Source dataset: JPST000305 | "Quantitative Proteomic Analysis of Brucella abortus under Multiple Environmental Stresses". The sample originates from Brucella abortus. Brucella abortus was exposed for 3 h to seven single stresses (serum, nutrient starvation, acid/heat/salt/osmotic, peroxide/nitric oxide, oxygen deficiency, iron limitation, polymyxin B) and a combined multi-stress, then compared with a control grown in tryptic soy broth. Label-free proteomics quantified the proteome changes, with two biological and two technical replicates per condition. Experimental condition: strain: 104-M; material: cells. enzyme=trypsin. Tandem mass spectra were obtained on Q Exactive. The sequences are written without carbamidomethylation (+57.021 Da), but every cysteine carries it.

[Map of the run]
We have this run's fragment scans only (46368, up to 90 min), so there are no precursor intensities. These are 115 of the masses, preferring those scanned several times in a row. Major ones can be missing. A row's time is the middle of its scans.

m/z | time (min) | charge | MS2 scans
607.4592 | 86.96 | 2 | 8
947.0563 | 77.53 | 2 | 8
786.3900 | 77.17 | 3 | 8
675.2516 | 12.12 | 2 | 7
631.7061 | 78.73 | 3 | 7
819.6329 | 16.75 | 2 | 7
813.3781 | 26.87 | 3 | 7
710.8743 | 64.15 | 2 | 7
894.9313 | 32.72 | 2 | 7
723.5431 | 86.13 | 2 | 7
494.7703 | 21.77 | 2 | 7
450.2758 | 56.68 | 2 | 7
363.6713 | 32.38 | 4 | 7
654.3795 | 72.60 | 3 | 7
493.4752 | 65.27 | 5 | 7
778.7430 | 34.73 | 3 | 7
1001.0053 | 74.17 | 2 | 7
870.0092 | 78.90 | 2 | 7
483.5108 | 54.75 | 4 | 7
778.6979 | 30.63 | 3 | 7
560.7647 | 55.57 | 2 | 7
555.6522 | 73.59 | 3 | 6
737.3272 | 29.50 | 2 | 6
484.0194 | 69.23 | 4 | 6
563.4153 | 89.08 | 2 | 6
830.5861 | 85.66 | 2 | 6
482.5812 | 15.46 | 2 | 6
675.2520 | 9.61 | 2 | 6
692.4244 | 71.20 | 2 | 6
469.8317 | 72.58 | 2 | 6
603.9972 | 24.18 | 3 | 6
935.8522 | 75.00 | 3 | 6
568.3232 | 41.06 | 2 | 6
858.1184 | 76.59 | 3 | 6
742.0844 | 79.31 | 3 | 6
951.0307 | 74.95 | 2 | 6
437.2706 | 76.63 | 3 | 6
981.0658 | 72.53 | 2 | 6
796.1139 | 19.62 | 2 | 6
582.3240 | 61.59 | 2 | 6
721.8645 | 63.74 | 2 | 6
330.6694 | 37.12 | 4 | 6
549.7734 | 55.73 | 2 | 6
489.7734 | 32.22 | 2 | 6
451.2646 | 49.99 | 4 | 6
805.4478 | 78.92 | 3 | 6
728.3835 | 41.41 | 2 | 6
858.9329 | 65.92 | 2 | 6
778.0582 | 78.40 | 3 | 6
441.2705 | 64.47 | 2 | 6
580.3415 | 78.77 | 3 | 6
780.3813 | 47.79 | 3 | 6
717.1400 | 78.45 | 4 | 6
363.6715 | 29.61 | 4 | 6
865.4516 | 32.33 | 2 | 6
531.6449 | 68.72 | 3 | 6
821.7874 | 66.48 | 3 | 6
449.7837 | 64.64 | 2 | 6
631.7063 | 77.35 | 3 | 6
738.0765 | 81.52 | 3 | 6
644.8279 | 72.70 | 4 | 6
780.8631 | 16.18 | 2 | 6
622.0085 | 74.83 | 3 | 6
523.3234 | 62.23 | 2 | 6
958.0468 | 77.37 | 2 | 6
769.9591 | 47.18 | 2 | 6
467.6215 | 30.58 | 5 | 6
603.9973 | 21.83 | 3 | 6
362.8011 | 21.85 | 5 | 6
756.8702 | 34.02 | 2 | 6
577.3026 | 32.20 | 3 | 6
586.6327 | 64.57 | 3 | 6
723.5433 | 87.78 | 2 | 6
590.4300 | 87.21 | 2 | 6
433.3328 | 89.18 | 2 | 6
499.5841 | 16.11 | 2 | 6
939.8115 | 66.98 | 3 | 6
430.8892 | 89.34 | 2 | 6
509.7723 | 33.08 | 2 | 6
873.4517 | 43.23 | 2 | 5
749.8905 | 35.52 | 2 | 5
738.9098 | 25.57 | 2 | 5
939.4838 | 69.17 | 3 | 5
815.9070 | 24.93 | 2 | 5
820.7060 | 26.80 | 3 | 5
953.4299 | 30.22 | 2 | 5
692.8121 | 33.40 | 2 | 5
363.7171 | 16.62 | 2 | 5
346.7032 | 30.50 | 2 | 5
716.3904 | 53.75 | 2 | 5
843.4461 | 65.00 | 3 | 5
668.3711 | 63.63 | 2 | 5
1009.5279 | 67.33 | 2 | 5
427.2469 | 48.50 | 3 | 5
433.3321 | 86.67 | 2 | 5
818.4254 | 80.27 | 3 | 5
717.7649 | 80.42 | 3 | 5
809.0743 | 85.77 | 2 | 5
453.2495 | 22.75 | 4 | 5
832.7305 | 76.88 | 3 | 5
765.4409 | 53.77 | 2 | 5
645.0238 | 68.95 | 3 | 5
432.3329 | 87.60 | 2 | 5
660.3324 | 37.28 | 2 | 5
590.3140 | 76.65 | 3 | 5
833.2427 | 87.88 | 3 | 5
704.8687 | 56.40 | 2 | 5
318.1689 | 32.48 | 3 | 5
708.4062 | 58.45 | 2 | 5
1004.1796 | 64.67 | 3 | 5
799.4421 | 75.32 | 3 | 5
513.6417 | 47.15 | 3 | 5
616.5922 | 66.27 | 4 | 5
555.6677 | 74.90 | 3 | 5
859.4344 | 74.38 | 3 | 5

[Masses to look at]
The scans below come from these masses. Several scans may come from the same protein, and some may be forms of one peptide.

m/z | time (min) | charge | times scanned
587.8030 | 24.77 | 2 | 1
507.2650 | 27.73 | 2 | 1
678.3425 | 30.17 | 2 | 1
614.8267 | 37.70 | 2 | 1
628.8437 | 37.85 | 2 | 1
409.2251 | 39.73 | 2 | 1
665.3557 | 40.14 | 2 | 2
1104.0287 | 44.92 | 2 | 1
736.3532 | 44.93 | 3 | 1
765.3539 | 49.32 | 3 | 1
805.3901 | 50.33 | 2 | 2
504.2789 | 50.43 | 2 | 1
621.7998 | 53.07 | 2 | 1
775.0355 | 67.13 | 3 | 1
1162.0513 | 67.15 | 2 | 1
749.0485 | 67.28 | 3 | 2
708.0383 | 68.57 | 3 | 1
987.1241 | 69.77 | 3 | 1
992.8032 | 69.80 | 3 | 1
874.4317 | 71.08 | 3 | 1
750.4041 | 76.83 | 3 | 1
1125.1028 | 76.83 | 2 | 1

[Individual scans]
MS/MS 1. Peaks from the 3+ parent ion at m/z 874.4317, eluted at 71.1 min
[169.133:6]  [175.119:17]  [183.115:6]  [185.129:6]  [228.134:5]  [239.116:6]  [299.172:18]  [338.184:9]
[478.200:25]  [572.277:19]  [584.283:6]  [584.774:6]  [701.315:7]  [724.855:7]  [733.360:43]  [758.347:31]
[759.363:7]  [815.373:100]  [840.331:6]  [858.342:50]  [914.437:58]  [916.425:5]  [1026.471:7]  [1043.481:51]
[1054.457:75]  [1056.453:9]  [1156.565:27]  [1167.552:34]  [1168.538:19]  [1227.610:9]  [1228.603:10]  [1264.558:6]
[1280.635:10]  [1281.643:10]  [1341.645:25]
Peptide call: HTDAFGNDPVLLNALEVGGEYAYR
Estimated probability: 99%
Assigned peaks: [(175.12, "y1"), (338.18, "y2"), (572.28, "y4"), (701.32, "y5"), (758.35, "y6"), (815.37, "y7"), (914.44, "y8"), (1043.48, "y9"), (1156.57, "y10"), (1227.61, "y11"), (1341.65, "y12"), (239.12, "b2"), (858.34, "b8"), (478.20, "b9²⁺"), (1054.46, "b10"), (1167.55, "b11"), (584.28, "b11²⁺"), (1280.64, "b12"), (733.36, "b14²⁺"), (1026.47, "y9-NH3"), (840.33, "b8-H2O"), (724.86, "b14-NH3²⁺"), (185.13, "int AL"), (228.13, "int LN"), (299.17, "int LNA"), (1281.64, "b12 13C")]

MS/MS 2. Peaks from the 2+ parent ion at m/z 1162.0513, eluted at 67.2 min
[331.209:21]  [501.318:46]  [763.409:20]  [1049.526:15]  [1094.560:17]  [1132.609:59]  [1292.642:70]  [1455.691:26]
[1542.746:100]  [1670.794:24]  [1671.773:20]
Peptide call: MGISTYQSYCGAQIFDAVGVR
Estimated probability: 90%
Assigned peaks: [(331.21, "y3"), (501.32, "y5"), (763.41, "y7"), (1132.61, "y11"), (1292.64, "y12"), (1455.69, "y13"), (1542.75, "y14"), (1670.79, "y15")]

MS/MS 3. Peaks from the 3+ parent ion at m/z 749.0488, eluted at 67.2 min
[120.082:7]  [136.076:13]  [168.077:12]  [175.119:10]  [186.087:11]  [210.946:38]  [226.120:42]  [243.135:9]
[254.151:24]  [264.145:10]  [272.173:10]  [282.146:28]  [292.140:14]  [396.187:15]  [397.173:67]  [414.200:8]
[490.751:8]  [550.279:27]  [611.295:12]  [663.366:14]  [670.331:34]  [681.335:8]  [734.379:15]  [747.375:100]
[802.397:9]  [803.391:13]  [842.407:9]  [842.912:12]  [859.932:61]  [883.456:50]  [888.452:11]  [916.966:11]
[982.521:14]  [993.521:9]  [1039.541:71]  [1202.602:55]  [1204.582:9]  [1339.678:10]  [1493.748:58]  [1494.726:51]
Peptide call: QGIDLPQPGHYGVGYIFMPR
Estimated probability: 99%
Assigned peaks: [(175.12, "y1"), (272.17, "y2"), (550.28, "y4"), (663.37, "y5"), (883.46, "y7"), (982.52, "y8"), (1039.54, "y9"), (1202.60, "y10"), (1339.68, "y11"), (670.33, "y11²⁺"), (1493.75, "y13"), (747.38, "y13²⁺"), (859.93, "y15²⁺"), (186.09, "b2"), (414.20, "b4"), (168.08, "b2-H2O"), (282.15, "b3-NH3"), (396.19, "b4-H2O"), (397.17, "b4-NH3"), (734.38, "b7-H2O"), (888.45, "b9-H2O"), (226.12, "int PQ"), (292.14, "int PGH"), (611.30, "int PGHYGV"), (120.08, "imm(F)"), (136.08, "imm(Y)")]

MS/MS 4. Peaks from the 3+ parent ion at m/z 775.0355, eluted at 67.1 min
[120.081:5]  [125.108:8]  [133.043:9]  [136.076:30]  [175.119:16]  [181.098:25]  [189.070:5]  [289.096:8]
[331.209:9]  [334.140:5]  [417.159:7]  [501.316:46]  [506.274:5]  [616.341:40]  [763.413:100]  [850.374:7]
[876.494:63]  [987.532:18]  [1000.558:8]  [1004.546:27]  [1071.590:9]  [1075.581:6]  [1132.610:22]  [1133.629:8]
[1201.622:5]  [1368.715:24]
The same neutral mass as scan 2, at another charge and at about the same time. The peaks in common include scan 2's y3, y5, y7 and y11.
Peptide call: MGISTYQSYCGAQIFDAVGVR
Estimated probability: 99%
Assigned peaks: [(175.12, "y1"), (331.21, "y3"), (501.32, "y5"), (616.34, "y6"), (763.41, "y7"), (876.49, "y8"), (1004.55, "y9"), (1075.58, "y10"), (1132.61, "y11"), (189.07, "b2"), (987.53, "y9-NH3"), (850.37, "b8-H2O"), (289.10, "int CGA"), (334.14, "int FDA"), (120.08, "imm(F)"), (133.04, "imm(C(cam))"), (136.08, "imm(Y)")]

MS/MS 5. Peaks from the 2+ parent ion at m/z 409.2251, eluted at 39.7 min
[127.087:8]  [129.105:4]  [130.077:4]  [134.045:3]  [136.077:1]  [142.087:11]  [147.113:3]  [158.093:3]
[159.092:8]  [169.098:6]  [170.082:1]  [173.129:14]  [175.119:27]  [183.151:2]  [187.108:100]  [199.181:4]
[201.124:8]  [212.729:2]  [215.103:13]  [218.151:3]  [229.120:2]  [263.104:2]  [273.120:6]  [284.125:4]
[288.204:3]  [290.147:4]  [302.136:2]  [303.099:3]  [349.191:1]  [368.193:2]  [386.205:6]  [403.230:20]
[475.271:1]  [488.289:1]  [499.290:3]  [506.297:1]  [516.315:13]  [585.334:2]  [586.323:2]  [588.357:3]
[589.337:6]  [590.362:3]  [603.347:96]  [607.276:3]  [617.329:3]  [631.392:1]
Peptide call: DVSLLDR
Estimated probability: 99%
Assigned peaks: [(175.12, "y1"), (290.15, "y2"), (403.23, "y3"), (516.32, "y4"), (603.35, "y5"), (215.10, "b2"), (302.14, "b3"), (158.09, "y1-NH3"), (273.12, "y2-NH3"), (386.21, "y3-NH3"), (499.29, "y4-NH3"), (585.33, "y5-H2O"), (586.32, "y5-NH3"), (284.13, "b3-H2O"), (187.11, "a2"), (173.13, "int SL-CO"), (201.12, "int SL"), (229.12, "int LD")]

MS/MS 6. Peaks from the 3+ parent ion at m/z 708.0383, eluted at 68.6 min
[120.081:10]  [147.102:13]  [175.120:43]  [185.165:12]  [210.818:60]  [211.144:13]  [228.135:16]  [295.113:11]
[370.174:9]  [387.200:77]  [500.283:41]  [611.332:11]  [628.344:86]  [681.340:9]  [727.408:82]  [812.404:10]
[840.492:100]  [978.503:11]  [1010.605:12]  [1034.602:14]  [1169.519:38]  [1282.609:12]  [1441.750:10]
Peptide call: GAVGADPLMGDGAGILVQIPDR
Estimated probability: 99%
Assigned peaks: [(175.12, "y1"), (387.20, "y3"), (500.28, "y4"), (628.34, "y5"), (727.41, "y6"), (840.49, "y7"), (1010.61, "y9"), (1441.75, "y14"), (228.14, "b3"), (812.40, "b9"), (1169.52, "b14"), (1282.61, "b15"), (370.17, "y3-NH3"), (211.14, "int PL")]

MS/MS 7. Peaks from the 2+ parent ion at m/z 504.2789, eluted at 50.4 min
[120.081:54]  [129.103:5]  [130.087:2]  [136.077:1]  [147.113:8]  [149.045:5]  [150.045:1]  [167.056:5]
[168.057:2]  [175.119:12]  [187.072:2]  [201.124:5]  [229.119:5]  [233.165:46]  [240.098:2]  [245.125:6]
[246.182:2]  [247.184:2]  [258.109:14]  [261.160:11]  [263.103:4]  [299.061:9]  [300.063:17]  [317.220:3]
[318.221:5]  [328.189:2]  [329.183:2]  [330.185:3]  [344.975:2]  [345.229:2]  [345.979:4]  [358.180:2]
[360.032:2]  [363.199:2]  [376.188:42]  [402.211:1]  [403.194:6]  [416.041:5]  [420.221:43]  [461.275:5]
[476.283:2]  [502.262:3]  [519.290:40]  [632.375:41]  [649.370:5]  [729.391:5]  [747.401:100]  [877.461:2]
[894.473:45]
Peptide call: IFDLVGTSR
Estimated probability: 99%
Assigned peaks: [(175.12, "y1"), (363.20, "y3"), (420.22, "y4"), (519.29, "y5"), (632.38, "y6"), (747.40, "y7"), (894.47, "y8"), (261.16, "b2"), (376.19, "b3"), (245.13, "y2-NH3"), (402.21, "y4-H2O"), (403.19, "y4-NH3"), (502.26, "y5-NH3"), (729.39, "y7-H2O"), (358.18, "b3-H2O"), (233.17, "a2"), (201.12, "int DL-CO"), (229.12, "int DL"), (263.10, "int FD"), (328.19, "int DLV"), (120.08, "imm(F)")]

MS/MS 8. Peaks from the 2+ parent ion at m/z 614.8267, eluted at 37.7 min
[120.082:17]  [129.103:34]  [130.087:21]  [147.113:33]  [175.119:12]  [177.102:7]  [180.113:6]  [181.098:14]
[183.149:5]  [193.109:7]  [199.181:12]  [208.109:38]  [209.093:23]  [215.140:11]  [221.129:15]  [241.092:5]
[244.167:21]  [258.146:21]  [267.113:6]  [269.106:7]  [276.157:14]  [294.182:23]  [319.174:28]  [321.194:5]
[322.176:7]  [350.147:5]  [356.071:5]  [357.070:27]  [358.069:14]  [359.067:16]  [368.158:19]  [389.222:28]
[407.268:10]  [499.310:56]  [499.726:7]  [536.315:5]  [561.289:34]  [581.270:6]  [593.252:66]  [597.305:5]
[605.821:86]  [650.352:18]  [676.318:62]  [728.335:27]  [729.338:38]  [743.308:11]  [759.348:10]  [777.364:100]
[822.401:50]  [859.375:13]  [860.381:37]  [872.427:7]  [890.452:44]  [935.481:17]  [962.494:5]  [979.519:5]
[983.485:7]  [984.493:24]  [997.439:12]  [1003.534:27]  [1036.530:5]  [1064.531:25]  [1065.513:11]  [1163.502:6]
Peptide call: QPILTN(deam)GDLEK
Estimated probability: 99%
Assigned peaks: [(147.11, "y1"), (276.16, "y2"), (561.29, "y5"), (676.32, "y6"), (777.36, "y7"), (890.45, "y8"), (1003.53, "y9"), (129.10, "y1-H2O"), (130.09, "y1-NH3"), (258.15, "y2-H2O"), (759.35, "y7-H2O"), (208.11, "b2-H2O"), (209.09, "b2-NH3"), (321.19, "b3-H2O"), (322.18, "b3-NH3"), (536.32, "b5-NH3"), (650.35, "b6-H2O"), (822.40, "b8-H2O"), (935.48, "b9-H2O"), (1064.53, "b10-H2O"), (1065.51, "b10-NH3"), (605.82, "p-H2O²⁺"), (215.14, "int LT")]

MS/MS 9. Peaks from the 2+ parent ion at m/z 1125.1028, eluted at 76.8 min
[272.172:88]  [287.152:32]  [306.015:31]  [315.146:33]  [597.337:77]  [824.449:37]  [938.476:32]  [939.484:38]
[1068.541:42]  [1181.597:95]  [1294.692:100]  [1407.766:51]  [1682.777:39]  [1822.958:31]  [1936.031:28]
Peptide call: QWLANTQLILEDLNPVEPR
Estimated probability: 99%
Assigned peaks: [(272.17, "y2"), (597.34, "y5"), (824.45, "y7"), (939.48, "y8"), (1068.54, "y9"), (1181.60, "y10"), (1294.69, "y11"), (1407.77, "y12"), (315.15, "b2"), (938.48, "b8-NH3"), (287.15, "a2")]

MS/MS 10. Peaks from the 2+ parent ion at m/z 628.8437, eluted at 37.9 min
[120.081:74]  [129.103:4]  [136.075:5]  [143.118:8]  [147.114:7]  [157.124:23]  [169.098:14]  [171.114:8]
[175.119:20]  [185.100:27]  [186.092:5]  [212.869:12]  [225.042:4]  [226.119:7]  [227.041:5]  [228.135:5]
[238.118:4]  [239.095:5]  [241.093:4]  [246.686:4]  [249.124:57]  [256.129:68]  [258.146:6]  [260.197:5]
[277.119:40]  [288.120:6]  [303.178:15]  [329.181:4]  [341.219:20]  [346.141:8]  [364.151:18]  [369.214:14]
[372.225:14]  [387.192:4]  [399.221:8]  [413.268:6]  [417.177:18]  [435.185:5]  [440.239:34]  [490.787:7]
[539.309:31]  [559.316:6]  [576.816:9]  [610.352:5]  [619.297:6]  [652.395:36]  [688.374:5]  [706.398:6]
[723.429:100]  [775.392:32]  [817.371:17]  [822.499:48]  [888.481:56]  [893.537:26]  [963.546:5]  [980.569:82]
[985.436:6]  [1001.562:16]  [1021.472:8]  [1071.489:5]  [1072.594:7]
Peptide call: FESAVALVHQR
Estimated probability: 99%
Assigned peaks: [(175.12, "y1"), (303.18, "y2"), (440.24, "y3"), (539.31, "y4"), (652.40, "y5"), (723.43, "y6"), (822.50, "y7"), (893.54, "y8"), (980.57, "y9"), (490.79, "y9²⁺"), (277.12, "b2"), (364.15, "b3"), (435.19, "b4"), (706.40, "y6-NH3"), (963.55, "y9-NH3"), (346.14, "b3-H2O"), (417.18, "b4-H2O"), (249.12, "a2"), (143.12, "int AV-CO"), (171.11, "int AV"), (258.15, "int SAV"), (288.12, "int ESA"), (329.18, "int SAVA"), (387.19, "int ESAV"), (120.08, "imm(F)")]

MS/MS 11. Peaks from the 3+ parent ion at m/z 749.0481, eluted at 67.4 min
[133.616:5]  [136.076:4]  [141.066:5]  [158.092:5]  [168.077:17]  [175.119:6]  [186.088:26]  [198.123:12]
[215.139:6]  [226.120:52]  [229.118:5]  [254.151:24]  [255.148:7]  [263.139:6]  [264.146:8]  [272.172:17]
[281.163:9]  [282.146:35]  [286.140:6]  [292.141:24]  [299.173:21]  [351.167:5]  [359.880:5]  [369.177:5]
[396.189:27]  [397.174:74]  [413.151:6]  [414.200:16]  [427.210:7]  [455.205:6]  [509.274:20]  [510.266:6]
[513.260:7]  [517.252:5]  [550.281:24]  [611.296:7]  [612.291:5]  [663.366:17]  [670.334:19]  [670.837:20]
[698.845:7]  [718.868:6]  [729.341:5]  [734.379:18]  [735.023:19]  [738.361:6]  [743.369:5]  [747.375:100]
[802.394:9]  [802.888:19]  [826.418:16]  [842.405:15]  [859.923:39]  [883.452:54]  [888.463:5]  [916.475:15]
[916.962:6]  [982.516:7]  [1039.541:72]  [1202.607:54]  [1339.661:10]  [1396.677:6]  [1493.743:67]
Same precursor as scan 3 and at about the same time. Shared peaks include that scan's y8, y9, y10, y11, y11²⁺, y13, y13²⁺ and y15²⁺.
Peptide call: QGIDLPQPGHYGVGYIFMPR
Estimated probability: 99%
Assigned peaks: [(175.12, "y1"), (272.17, "y2"), (550.28, "y4"), (663.37, "y5"), (883.45, "y7"), (982.52, "y8"), (1039.54, "y9"), (1202.61, "y10"), (1339.66, "y11"), (670.33, "y11²⁺"), (1396.68, "y12"), (698.85, "y12²⁺"), (1493.74, "y13"), (747.38, "y13²⁺"), (859.92, "y15²⁺"), (916.48, "y16²⁺"), (186.09, "b2"), (299.17, "b3"), (414.20, "b4"), (255.15, "y2-NH3"), (802.89, "y14-NH3²⁺"), (168.08, "b2-H2O"), (281.16, "b3-H2O"), (282.15, "b3-NH3"), (396.19, "b4-H2O"), (397.17, "b4-NH3"), (509.27, "b5-H2O"), (734.38, "b7-H2O"), (888.46, "b9-H2O"), (513.26, "b10-H2O²⁺"), (158.09, "a2"), (743.37, "p-NH3³⁺"), (198.12, "int PQ-CO"), (226.12, "int PQ"), (229.12, "int ID"), (286.14, "int GID"), (292.14, "int PGH"), (455.21, "int PGHY"), (517.25, "int PQPGH"), (611.30, "int PGHYGV"), (136.08, "imm(Y)"), (670.84, "y11²⁺ 13C")]

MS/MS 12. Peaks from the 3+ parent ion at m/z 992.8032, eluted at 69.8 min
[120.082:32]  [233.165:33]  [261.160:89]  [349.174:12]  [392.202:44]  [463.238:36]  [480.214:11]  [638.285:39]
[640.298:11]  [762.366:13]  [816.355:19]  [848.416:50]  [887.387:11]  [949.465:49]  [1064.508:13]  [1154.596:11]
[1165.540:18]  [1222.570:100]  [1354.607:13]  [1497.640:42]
Peptide call: FLMAPM(ox)ATTGQEAIGSMGTDTPISAMSDK picked at isotope +1
Estimated probability: 70%
Also possible: FLMAPMATTGQEAIGSM(ox)GTDTPISAMSDK picked at isotope +1 20%
Positional isomers that this scan does not fully resolve.
Assigned peaks (first sequence): [(349.17, "y3"), (480.21, "y4"), (638.29, "y6"), (848.42, "y8"), (949.47, "y9"), (1064.51, "y10"), (1222.57, "y12"), (1497.64, "y15"), (261.16, "b2"), (392.20, "b3"), (463.24, "b4"), (1165.54, "b11"), (233.17, "a2"), (120.08, "imm(F)")]

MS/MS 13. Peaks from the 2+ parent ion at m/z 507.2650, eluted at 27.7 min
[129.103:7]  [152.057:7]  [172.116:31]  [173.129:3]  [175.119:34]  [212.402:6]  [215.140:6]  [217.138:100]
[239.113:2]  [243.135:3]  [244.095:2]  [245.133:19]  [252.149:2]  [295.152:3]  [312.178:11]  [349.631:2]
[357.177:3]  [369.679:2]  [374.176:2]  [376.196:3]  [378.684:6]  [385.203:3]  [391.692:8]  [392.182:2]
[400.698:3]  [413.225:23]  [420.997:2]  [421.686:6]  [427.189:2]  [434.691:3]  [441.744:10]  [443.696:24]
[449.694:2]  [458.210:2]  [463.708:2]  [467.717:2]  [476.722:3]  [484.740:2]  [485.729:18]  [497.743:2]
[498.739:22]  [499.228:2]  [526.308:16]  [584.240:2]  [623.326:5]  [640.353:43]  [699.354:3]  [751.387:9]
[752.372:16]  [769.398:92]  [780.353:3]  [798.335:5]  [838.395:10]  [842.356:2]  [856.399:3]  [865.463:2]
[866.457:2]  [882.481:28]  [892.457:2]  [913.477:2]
Peptide call: MLENLTHR
Estimated probability: 99%
Assigned peaks: [(175.12, "y1"), (312.18, "y2"), (413.23, "y3"), (526.31, "y4"), (640.35, "y5"), (769.40, "y6"), (385.20, "y6²⁺"), (882.48, "y7"), (441.74, "y7²⁺"), (245.13, "b2"), (374.18, "b3"), (295.15, "y2-NH3"), (623.33, "y5-NH3"), (751.39, "y6-H2O"), (752.37, "y6-NH3"), (376.20, "y6-H2O²⁺"), (865.46, "y7-NH3"), (217.14, "a2"), (215.14, "int LT"), (239.11, "int TH"), (243.14, "int LE"), (244.10, "int EN"), (357.18, "int LEN")]

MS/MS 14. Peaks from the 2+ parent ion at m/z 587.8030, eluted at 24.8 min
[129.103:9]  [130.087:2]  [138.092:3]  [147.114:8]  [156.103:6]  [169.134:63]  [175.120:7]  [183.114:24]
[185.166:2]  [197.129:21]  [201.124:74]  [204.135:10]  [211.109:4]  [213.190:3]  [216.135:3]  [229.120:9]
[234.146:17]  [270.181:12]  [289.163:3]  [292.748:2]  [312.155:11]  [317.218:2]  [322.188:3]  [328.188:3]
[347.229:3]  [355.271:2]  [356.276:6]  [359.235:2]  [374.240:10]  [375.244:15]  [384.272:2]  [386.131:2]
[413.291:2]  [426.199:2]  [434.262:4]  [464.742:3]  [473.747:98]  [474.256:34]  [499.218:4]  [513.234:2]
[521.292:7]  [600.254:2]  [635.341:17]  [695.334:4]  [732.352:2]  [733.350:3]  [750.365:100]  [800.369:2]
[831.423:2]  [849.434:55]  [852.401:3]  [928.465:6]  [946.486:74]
Peptide call: EVPVDNSSLSK
Estimated probability: 99%
Assigned peaks: [(147.11, "y1"), (234.15, "y2"), (347.23, "y3"), (434.26, "y4"), (521.29, "y5"), (635.34, "y6"), (750.37, "y7"), (849.43, "y8"), (946.49, "y9"), (473.75, "y9²⁺"), (229.12, "b2"), (129.10, "y1-H2O"), (130.09, "y1-NH3"), (216.14, "y2-H2O"), (732.35, "y7-H2O"), (831.42, "y8-H2O"), (464.74, "y9-H2O²⁺"), (211.11, "b2-H2O"), (201.12, "a2"), (169.13, "int VP-CO"), (197.13, "int VP"), (312.16, "int PVD"), (426.20, "int PVDN"), (513.23, "int PVDNS")]

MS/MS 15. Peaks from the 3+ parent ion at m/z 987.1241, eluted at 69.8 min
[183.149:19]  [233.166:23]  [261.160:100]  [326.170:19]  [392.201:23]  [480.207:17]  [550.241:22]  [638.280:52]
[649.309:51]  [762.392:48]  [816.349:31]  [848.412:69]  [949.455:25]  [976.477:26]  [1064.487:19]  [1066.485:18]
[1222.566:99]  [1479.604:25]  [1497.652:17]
Peptide call: FLMAPMATTGQEAIGSMGTDTPISAMSDK
Estimated probability: 90%
Assigned peaks: [(480.21, "y4"), (638.28, "y6"), (848.41, "y8"), (949.46, "y9"), (1064.49, "y10"), (1222.57, "y12"), (1497.65, "y15"), (261.16, "b2"), (392.20, "b3"), (233.17, "a2")]

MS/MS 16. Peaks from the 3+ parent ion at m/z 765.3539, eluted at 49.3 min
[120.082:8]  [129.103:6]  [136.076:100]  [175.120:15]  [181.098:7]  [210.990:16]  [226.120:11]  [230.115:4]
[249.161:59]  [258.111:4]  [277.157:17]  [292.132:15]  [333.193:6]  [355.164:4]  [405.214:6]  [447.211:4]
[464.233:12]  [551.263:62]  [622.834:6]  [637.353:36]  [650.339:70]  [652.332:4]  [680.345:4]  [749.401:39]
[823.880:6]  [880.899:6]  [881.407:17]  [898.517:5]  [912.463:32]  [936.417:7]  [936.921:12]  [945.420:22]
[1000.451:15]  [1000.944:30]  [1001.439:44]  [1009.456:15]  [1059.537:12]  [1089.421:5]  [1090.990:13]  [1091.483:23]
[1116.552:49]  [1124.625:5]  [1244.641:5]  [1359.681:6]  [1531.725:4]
Peptide call: IYQENDGDDKGFYVVSMSAR
Estimated probability: 99%
Assigned peaks: [(175.12, "y1"), (333.19, "y3"), (464.23, "y4"), (551.26, "y5"), (650.34, "y6"), (749.40, "y7"), (912.46, "y8"), (1059.54, "y9"), (1116.55, "y10"), (1244.64, "y11"), (622.83, "y11²⁺"), (1359.68, "y12"), (680.35, "y12²⁺"), (1531.73, "y14"), (823.88, "y15²⁺"), (880.90, "y16²⁺"), (945.42, "y17²⁺"), (1009.46, "y18²⁺"), (1090.99, "y19²⁺"), (277.16, "b2"), (405.21, "b3"), (447.21, "y4-NH3"), (936.42, "y17-H2O²⁺"), (936.92, "y17-NH3²⁺"), (1000.45, "y18-H2O²⁺"), (1000.94, "y18-NH3²⁺"), (249.16, "a2"), (230.12, "int QE-CO"), (258.11, "int QE"), (292.13, "int YQ"), (120.08, "imm(F)"), (136.08, "imm(Y)"), (1001.44, "y18-NH3²⁺ 13C"), (1091.48, "y19²⁺ 13C")]

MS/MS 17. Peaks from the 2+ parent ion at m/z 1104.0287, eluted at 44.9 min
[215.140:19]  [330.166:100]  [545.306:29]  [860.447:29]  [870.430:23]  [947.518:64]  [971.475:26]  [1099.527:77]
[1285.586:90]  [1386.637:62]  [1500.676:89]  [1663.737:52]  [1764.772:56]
Peptide call: TLDITYNTGEGATGMHGAIER
Estimated probability: 99%
Assigned peaks: [(545.31, "y5"), (870.43, "y8"), (971.48, "y9"), (1099.53, "y11"), (1285.59, "y13"), (1386.64, "y14"), (1500.68, "y15"), (1663.74, "y16"), (1764.77, "y17"), (215.14, "b2"), (330.17, "b3")]

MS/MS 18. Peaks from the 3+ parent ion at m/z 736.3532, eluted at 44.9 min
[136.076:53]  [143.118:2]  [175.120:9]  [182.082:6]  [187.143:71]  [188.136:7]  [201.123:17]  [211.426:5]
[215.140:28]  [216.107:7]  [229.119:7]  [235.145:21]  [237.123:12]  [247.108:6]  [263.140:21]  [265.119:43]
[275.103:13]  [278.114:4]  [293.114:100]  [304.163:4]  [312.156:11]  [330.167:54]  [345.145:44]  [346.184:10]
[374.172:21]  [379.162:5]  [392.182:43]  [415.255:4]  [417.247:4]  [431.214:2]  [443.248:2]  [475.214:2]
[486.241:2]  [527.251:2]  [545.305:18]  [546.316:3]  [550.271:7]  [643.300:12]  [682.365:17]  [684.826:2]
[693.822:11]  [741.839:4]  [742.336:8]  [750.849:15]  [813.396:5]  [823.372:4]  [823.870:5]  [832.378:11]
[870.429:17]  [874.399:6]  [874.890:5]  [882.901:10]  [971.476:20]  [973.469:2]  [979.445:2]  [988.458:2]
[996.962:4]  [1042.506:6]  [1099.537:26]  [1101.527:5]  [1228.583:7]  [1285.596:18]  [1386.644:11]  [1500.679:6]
Same neutral mass as scan 17, at another charge and at about the same time. Shared peaks include scan 17's b3, y5, y8, y9, y11, y13, y14 and y15.
Peptide call: TLDITYNTGEGATGMHGAIER
Estimated probability: 99%
Assigned peaks: [(175.12, "y1"), (304.16, "y2"), (417.25, "y3"), (545.31, "y5"), (682.37, "y6"), (813.40, "y7"), (870.43, "y8"), (971.48, "y9"), (486.24, "y9²⁺"), (1042.51, "y10"), (1099.54, "y11"), (550.27, "y11²⁺"), (1228.58, "y12"), (1285.60, "y13"), (643.30, "y13²⁺"), (1386.64, "y14"), (693.82, "y14²⁺"), (1500.68, "y15"), (750.85, "y15²⁺"), (832.38, "y16²⁺"), (882.90, "y17²⁺"), (996.96, "y19²⁺"), (215.14, "b2"), (330.17, "b3"), (443.25, "b4"), (684.83, "y14-H2O²⁺"), (741.84, "y15-H2O²⁺"), (742.34, "y15-NH3²⁺"), (823.87, "y16-NH3²⁺"), (874.40, "y17-NH3²⁺"), (988.46, "y19-NH3²⁺"), (312.16, "b3-H2O"), (823.37, "b16-NH3²⁺"), (187.14, "a2"), (415.26, "a4"), (201.12, "int LD-CO"), (229.12, "int LD"), (237.12, "int TY-CO"), (247.11, "int TY-H2O"), (265.12, "int TY"), (278.11, "int YN"), (379.16, "int TYN"), (136.08, "imm(Y)")]

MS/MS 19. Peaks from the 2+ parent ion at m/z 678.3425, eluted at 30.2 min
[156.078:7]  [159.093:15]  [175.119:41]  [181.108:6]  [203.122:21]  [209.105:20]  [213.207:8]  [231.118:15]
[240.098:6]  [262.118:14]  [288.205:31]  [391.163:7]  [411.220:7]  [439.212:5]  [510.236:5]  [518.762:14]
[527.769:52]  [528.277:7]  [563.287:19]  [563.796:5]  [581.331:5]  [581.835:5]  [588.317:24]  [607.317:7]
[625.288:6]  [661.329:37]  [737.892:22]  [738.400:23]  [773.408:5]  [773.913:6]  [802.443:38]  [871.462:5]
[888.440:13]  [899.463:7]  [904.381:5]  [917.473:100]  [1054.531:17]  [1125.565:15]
Peptide call: MVAHN(deam)GEINTLR
Estimated probability: 99%
Assigned peaks: [(175.12, "y1"), (288.21, "y2"), (802.44, "y7"), (917.47, "y8"), (1054.53, "y9"), (527.77, "y9²⁺"), (1125.57, "y10"), (563.29, "y10²⁺"), (231.12, "b2"), (439.21, "b4"), (899.46, "y8-H2O"), (518.76, "y9-H2O²⁺"), (203.12, "a2"), (411.22, "a4"), (181.11, "int AH-CO"), (209.11, "int AH")]

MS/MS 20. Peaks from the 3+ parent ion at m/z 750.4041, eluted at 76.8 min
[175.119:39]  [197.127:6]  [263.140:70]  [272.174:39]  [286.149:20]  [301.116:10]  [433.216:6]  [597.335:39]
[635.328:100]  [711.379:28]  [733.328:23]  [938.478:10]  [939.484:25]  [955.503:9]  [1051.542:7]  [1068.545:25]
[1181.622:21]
Same neutral mass as scan 9, at another charge and at about the same time. Shared peaks include that scan's y2, y5, y8, y9 and y10.
Peptide call: QWLANTQLILEDLNPVEPR
Estimated probability: 90%
Assigned peaks: [(175.12, "y1"), (272.17, "y2"), (597.34, "y5"), (711.38, "y6"), (939.48, "y8"), (1068.55, "y9"), (1181.62, "y10"), (955.50, "b8"), (938.48, "b8-NH3"), (1051.54, "b9-NH3")]

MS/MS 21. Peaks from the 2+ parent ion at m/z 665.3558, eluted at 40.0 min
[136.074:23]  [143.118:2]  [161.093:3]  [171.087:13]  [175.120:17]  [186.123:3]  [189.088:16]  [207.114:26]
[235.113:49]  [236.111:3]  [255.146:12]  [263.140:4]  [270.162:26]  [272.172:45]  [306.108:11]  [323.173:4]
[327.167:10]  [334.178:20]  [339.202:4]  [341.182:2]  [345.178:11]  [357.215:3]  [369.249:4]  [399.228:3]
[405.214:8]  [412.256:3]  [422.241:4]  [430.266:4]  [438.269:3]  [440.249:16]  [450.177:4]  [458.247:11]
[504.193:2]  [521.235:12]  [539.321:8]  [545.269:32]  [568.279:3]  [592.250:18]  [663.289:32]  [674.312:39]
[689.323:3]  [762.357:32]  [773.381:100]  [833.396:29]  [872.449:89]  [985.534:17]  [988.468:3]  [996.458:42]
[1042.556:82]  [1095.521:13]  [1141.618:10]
Peptide call: TSVGLVVESGEPR
Estimated probability: 99%
Assigned peaks: [(175.12, "y1"), (272.17, "y2"), (545.27, "y5"), (674.31, "y6"), (773.38, "y7"), (872.45, "y8"), (985.53, "y9"), (1042.56, "y10"), (1141.62, "y11"), (189.09, "b2"), (345.18, "b4"), (255.15, "y2-NH3"), (327.17, "b4-H2O"), (440.25, "b5-H2O"), (539.32, "b6-H2O"), (161.09, "a2"), (357.22, "int SVGL"), (369.25, "int VGLV")]
Looks chimeric with: AYVYAVAAACDR/2 at m/z 665.32, with b3 334.18, y3 450.18, b5 568.28, y5 592.25, y6 663.29, y7 762.36, y8 833.40, y9 996.46, y10 1095.52

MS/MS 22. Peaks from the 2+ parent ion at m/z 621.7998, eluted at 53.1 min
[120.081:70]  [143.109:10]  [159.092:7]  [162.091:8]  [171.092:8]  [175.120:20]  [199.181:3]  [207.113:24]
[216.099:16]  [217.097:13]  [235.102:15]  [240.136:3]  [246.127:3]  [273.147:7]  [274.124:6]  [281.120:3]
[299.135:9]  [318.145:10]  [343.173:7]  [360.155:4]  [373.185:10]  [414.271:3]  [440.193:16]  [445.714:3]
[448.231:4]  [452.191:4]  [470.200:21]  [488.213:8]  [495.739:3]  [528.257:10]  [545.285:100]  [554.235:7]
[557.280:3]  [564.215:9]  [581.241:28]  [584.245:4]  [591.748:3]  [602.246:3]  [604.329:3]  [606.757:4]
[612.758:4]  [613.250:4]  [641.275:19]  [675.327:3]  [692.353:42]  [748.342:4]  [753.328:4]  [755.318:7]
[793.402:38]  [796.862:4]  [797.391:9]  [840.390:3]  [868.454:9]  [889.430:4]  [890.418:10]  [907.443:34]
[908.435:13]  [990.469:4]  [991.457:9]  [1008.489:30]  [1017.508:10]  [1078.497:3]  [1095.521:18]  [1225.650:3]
Peptide call: FSTNTFPSWR
Estimated probability: 99%
Assigned peaks: [(175.12, "y1"), (448.23, "y3"), (545.29, "y4"), (692.35, "y5"), (793.40, "y6"), (907.44, "y7"), (1008.49, "y8"), (1095.52, "y9"), (528.26, "y4-NH3"), (675.33, "y5-NH3"), (889.43, "y7-H2O"), (890.42, "y7-NH3"), (445.71, "y7-NH3²⁺"), (991.46, "y8-NH3"), (495.74, "y8-H2O²⁺"), (1078.50, "y9-NH3"), (217.10, "b2-H2O"), (318.15, "b3-H2O"), (207.11, "a2"), (216.10, "int TN"), (120.08, "imm(F)"), (159.09, "imm(W)")]

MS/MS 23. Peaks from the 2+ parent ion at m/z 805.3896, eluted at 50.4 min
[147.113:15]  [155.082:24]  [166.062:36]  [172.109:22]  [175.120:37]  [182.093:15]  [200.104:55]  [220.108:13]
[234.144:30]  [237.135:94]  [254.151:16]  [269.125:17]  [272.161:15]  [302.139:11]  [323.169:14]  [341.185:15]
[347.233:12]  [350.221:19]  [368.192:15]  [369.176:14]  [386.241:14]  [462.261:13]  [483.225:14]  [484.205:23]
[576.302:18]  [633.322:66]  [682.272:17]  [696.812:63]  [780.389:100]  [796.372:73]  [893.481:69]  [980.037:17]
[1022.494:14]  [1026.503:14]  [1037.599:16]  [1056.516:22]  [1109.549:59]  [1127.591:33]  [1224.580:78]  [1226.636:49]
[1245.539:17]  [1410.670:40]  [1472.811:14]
Peptide call: QASVDSELFGNDISK
Estimated probability: 99%
Assigned peaks: [(147.11, "y1"), (234.14, "y2"), (347.23, "y3"), (462.26, "y4"), (576.30, "y5"), (633.32, "y6"), (780.39, "y7"), (893.48, "y8"), (1109.55, "y10"), (1224.58, "y11"), (1410.67, "y13"), (200.10, "b2"), (182.09, "b2-H2O"), (269.13, "b3-H2O"), (368.19, "b4-H2O"), (369.18, "b4-NH3"), (483.23, "b5-H2O"), (484.21, "b5-NH3"), (1245.54, "b12-H2O"), (172.11, "a2"), (796.37, "p-H2O²⁺")]

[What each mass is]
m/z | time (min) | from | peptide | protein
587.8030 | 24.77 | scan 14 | EVPVDNSSLSK | gltB
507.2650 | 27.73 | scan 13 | MLENLTHR | gltB
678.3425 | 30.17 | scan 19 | MVAHN(deam)GEINTLR | gltB
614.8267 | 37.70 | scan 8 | QPILTN(deam)GDLEK | gltB
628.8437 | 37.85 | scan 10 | FESAVALVHQR | gltB
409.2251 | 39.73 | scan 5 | DVSLLDR | gltB
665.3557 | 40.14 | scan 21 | TSVGLVVESGEPR | gltB
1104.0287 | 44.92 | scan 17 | TLDITYNTGEGATGMHGAIER | gltB
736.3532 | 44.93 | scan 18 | TLDITYNTGEGATGMHGAIER | gltB
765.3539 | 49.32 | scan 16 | IYQENDGDDKGFYVVSMSAR | gltB
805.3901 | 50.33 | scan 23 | QASVDSELFGNDISK | gltB
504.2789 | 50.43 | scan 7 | IFDLVGTSR | gltB
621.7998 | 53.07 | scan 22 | FSTNTFPSWR | gltB
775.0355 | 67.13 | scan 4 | MGISTYQSYCGAQIFDAVGVR | gltB
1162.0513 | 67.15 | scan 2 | MGISTYQSYCGAQIFDAVGVR | gltB
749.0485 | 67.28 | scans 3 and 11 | QGIDLPQPGHYGVGYIFMPR | gltB
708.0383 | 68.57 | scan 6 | GAVGADPLMGDGAGILVQIPDR | gltB
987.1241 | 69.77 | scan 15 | FLMAPMATTGQEAIGSMGTDTPISAMSDK | gltB
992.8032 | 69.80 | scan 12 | FLMAPM(ox)ATTGQEAIGSMGTDTPISAMSDK picked at isotope +1 (site uncertain) | gltB
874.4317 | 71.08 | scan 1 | HTDAFGNDPVLLNALEVGGEYAYR | gltB
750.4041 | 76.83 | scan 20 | QWLANTQLILEDLNPVEPR | gltB
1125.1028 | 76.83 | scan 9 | QWLANTQLILEDLNPVEPR | gltB

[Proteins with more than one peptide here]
- Scans 1, 2, 3, 4, 5, 6, 7, 8, 9, 10, 11, 12, 13, 14, 15, 16, 17, 18, 19, 20, 21, 22 and 23: 18 peptides of Glutamate synthase [NADPH] large chain (gltB, Q57A29). These scans cover residues 79-108, 117-136, 164-174, 217-236, 261-281, 288-299, 309-323, 479-497, 502-508, 521-549, 590-598, 606-616, 631-651, 701-713, 775-795 and 826-849 of its 1583 residues.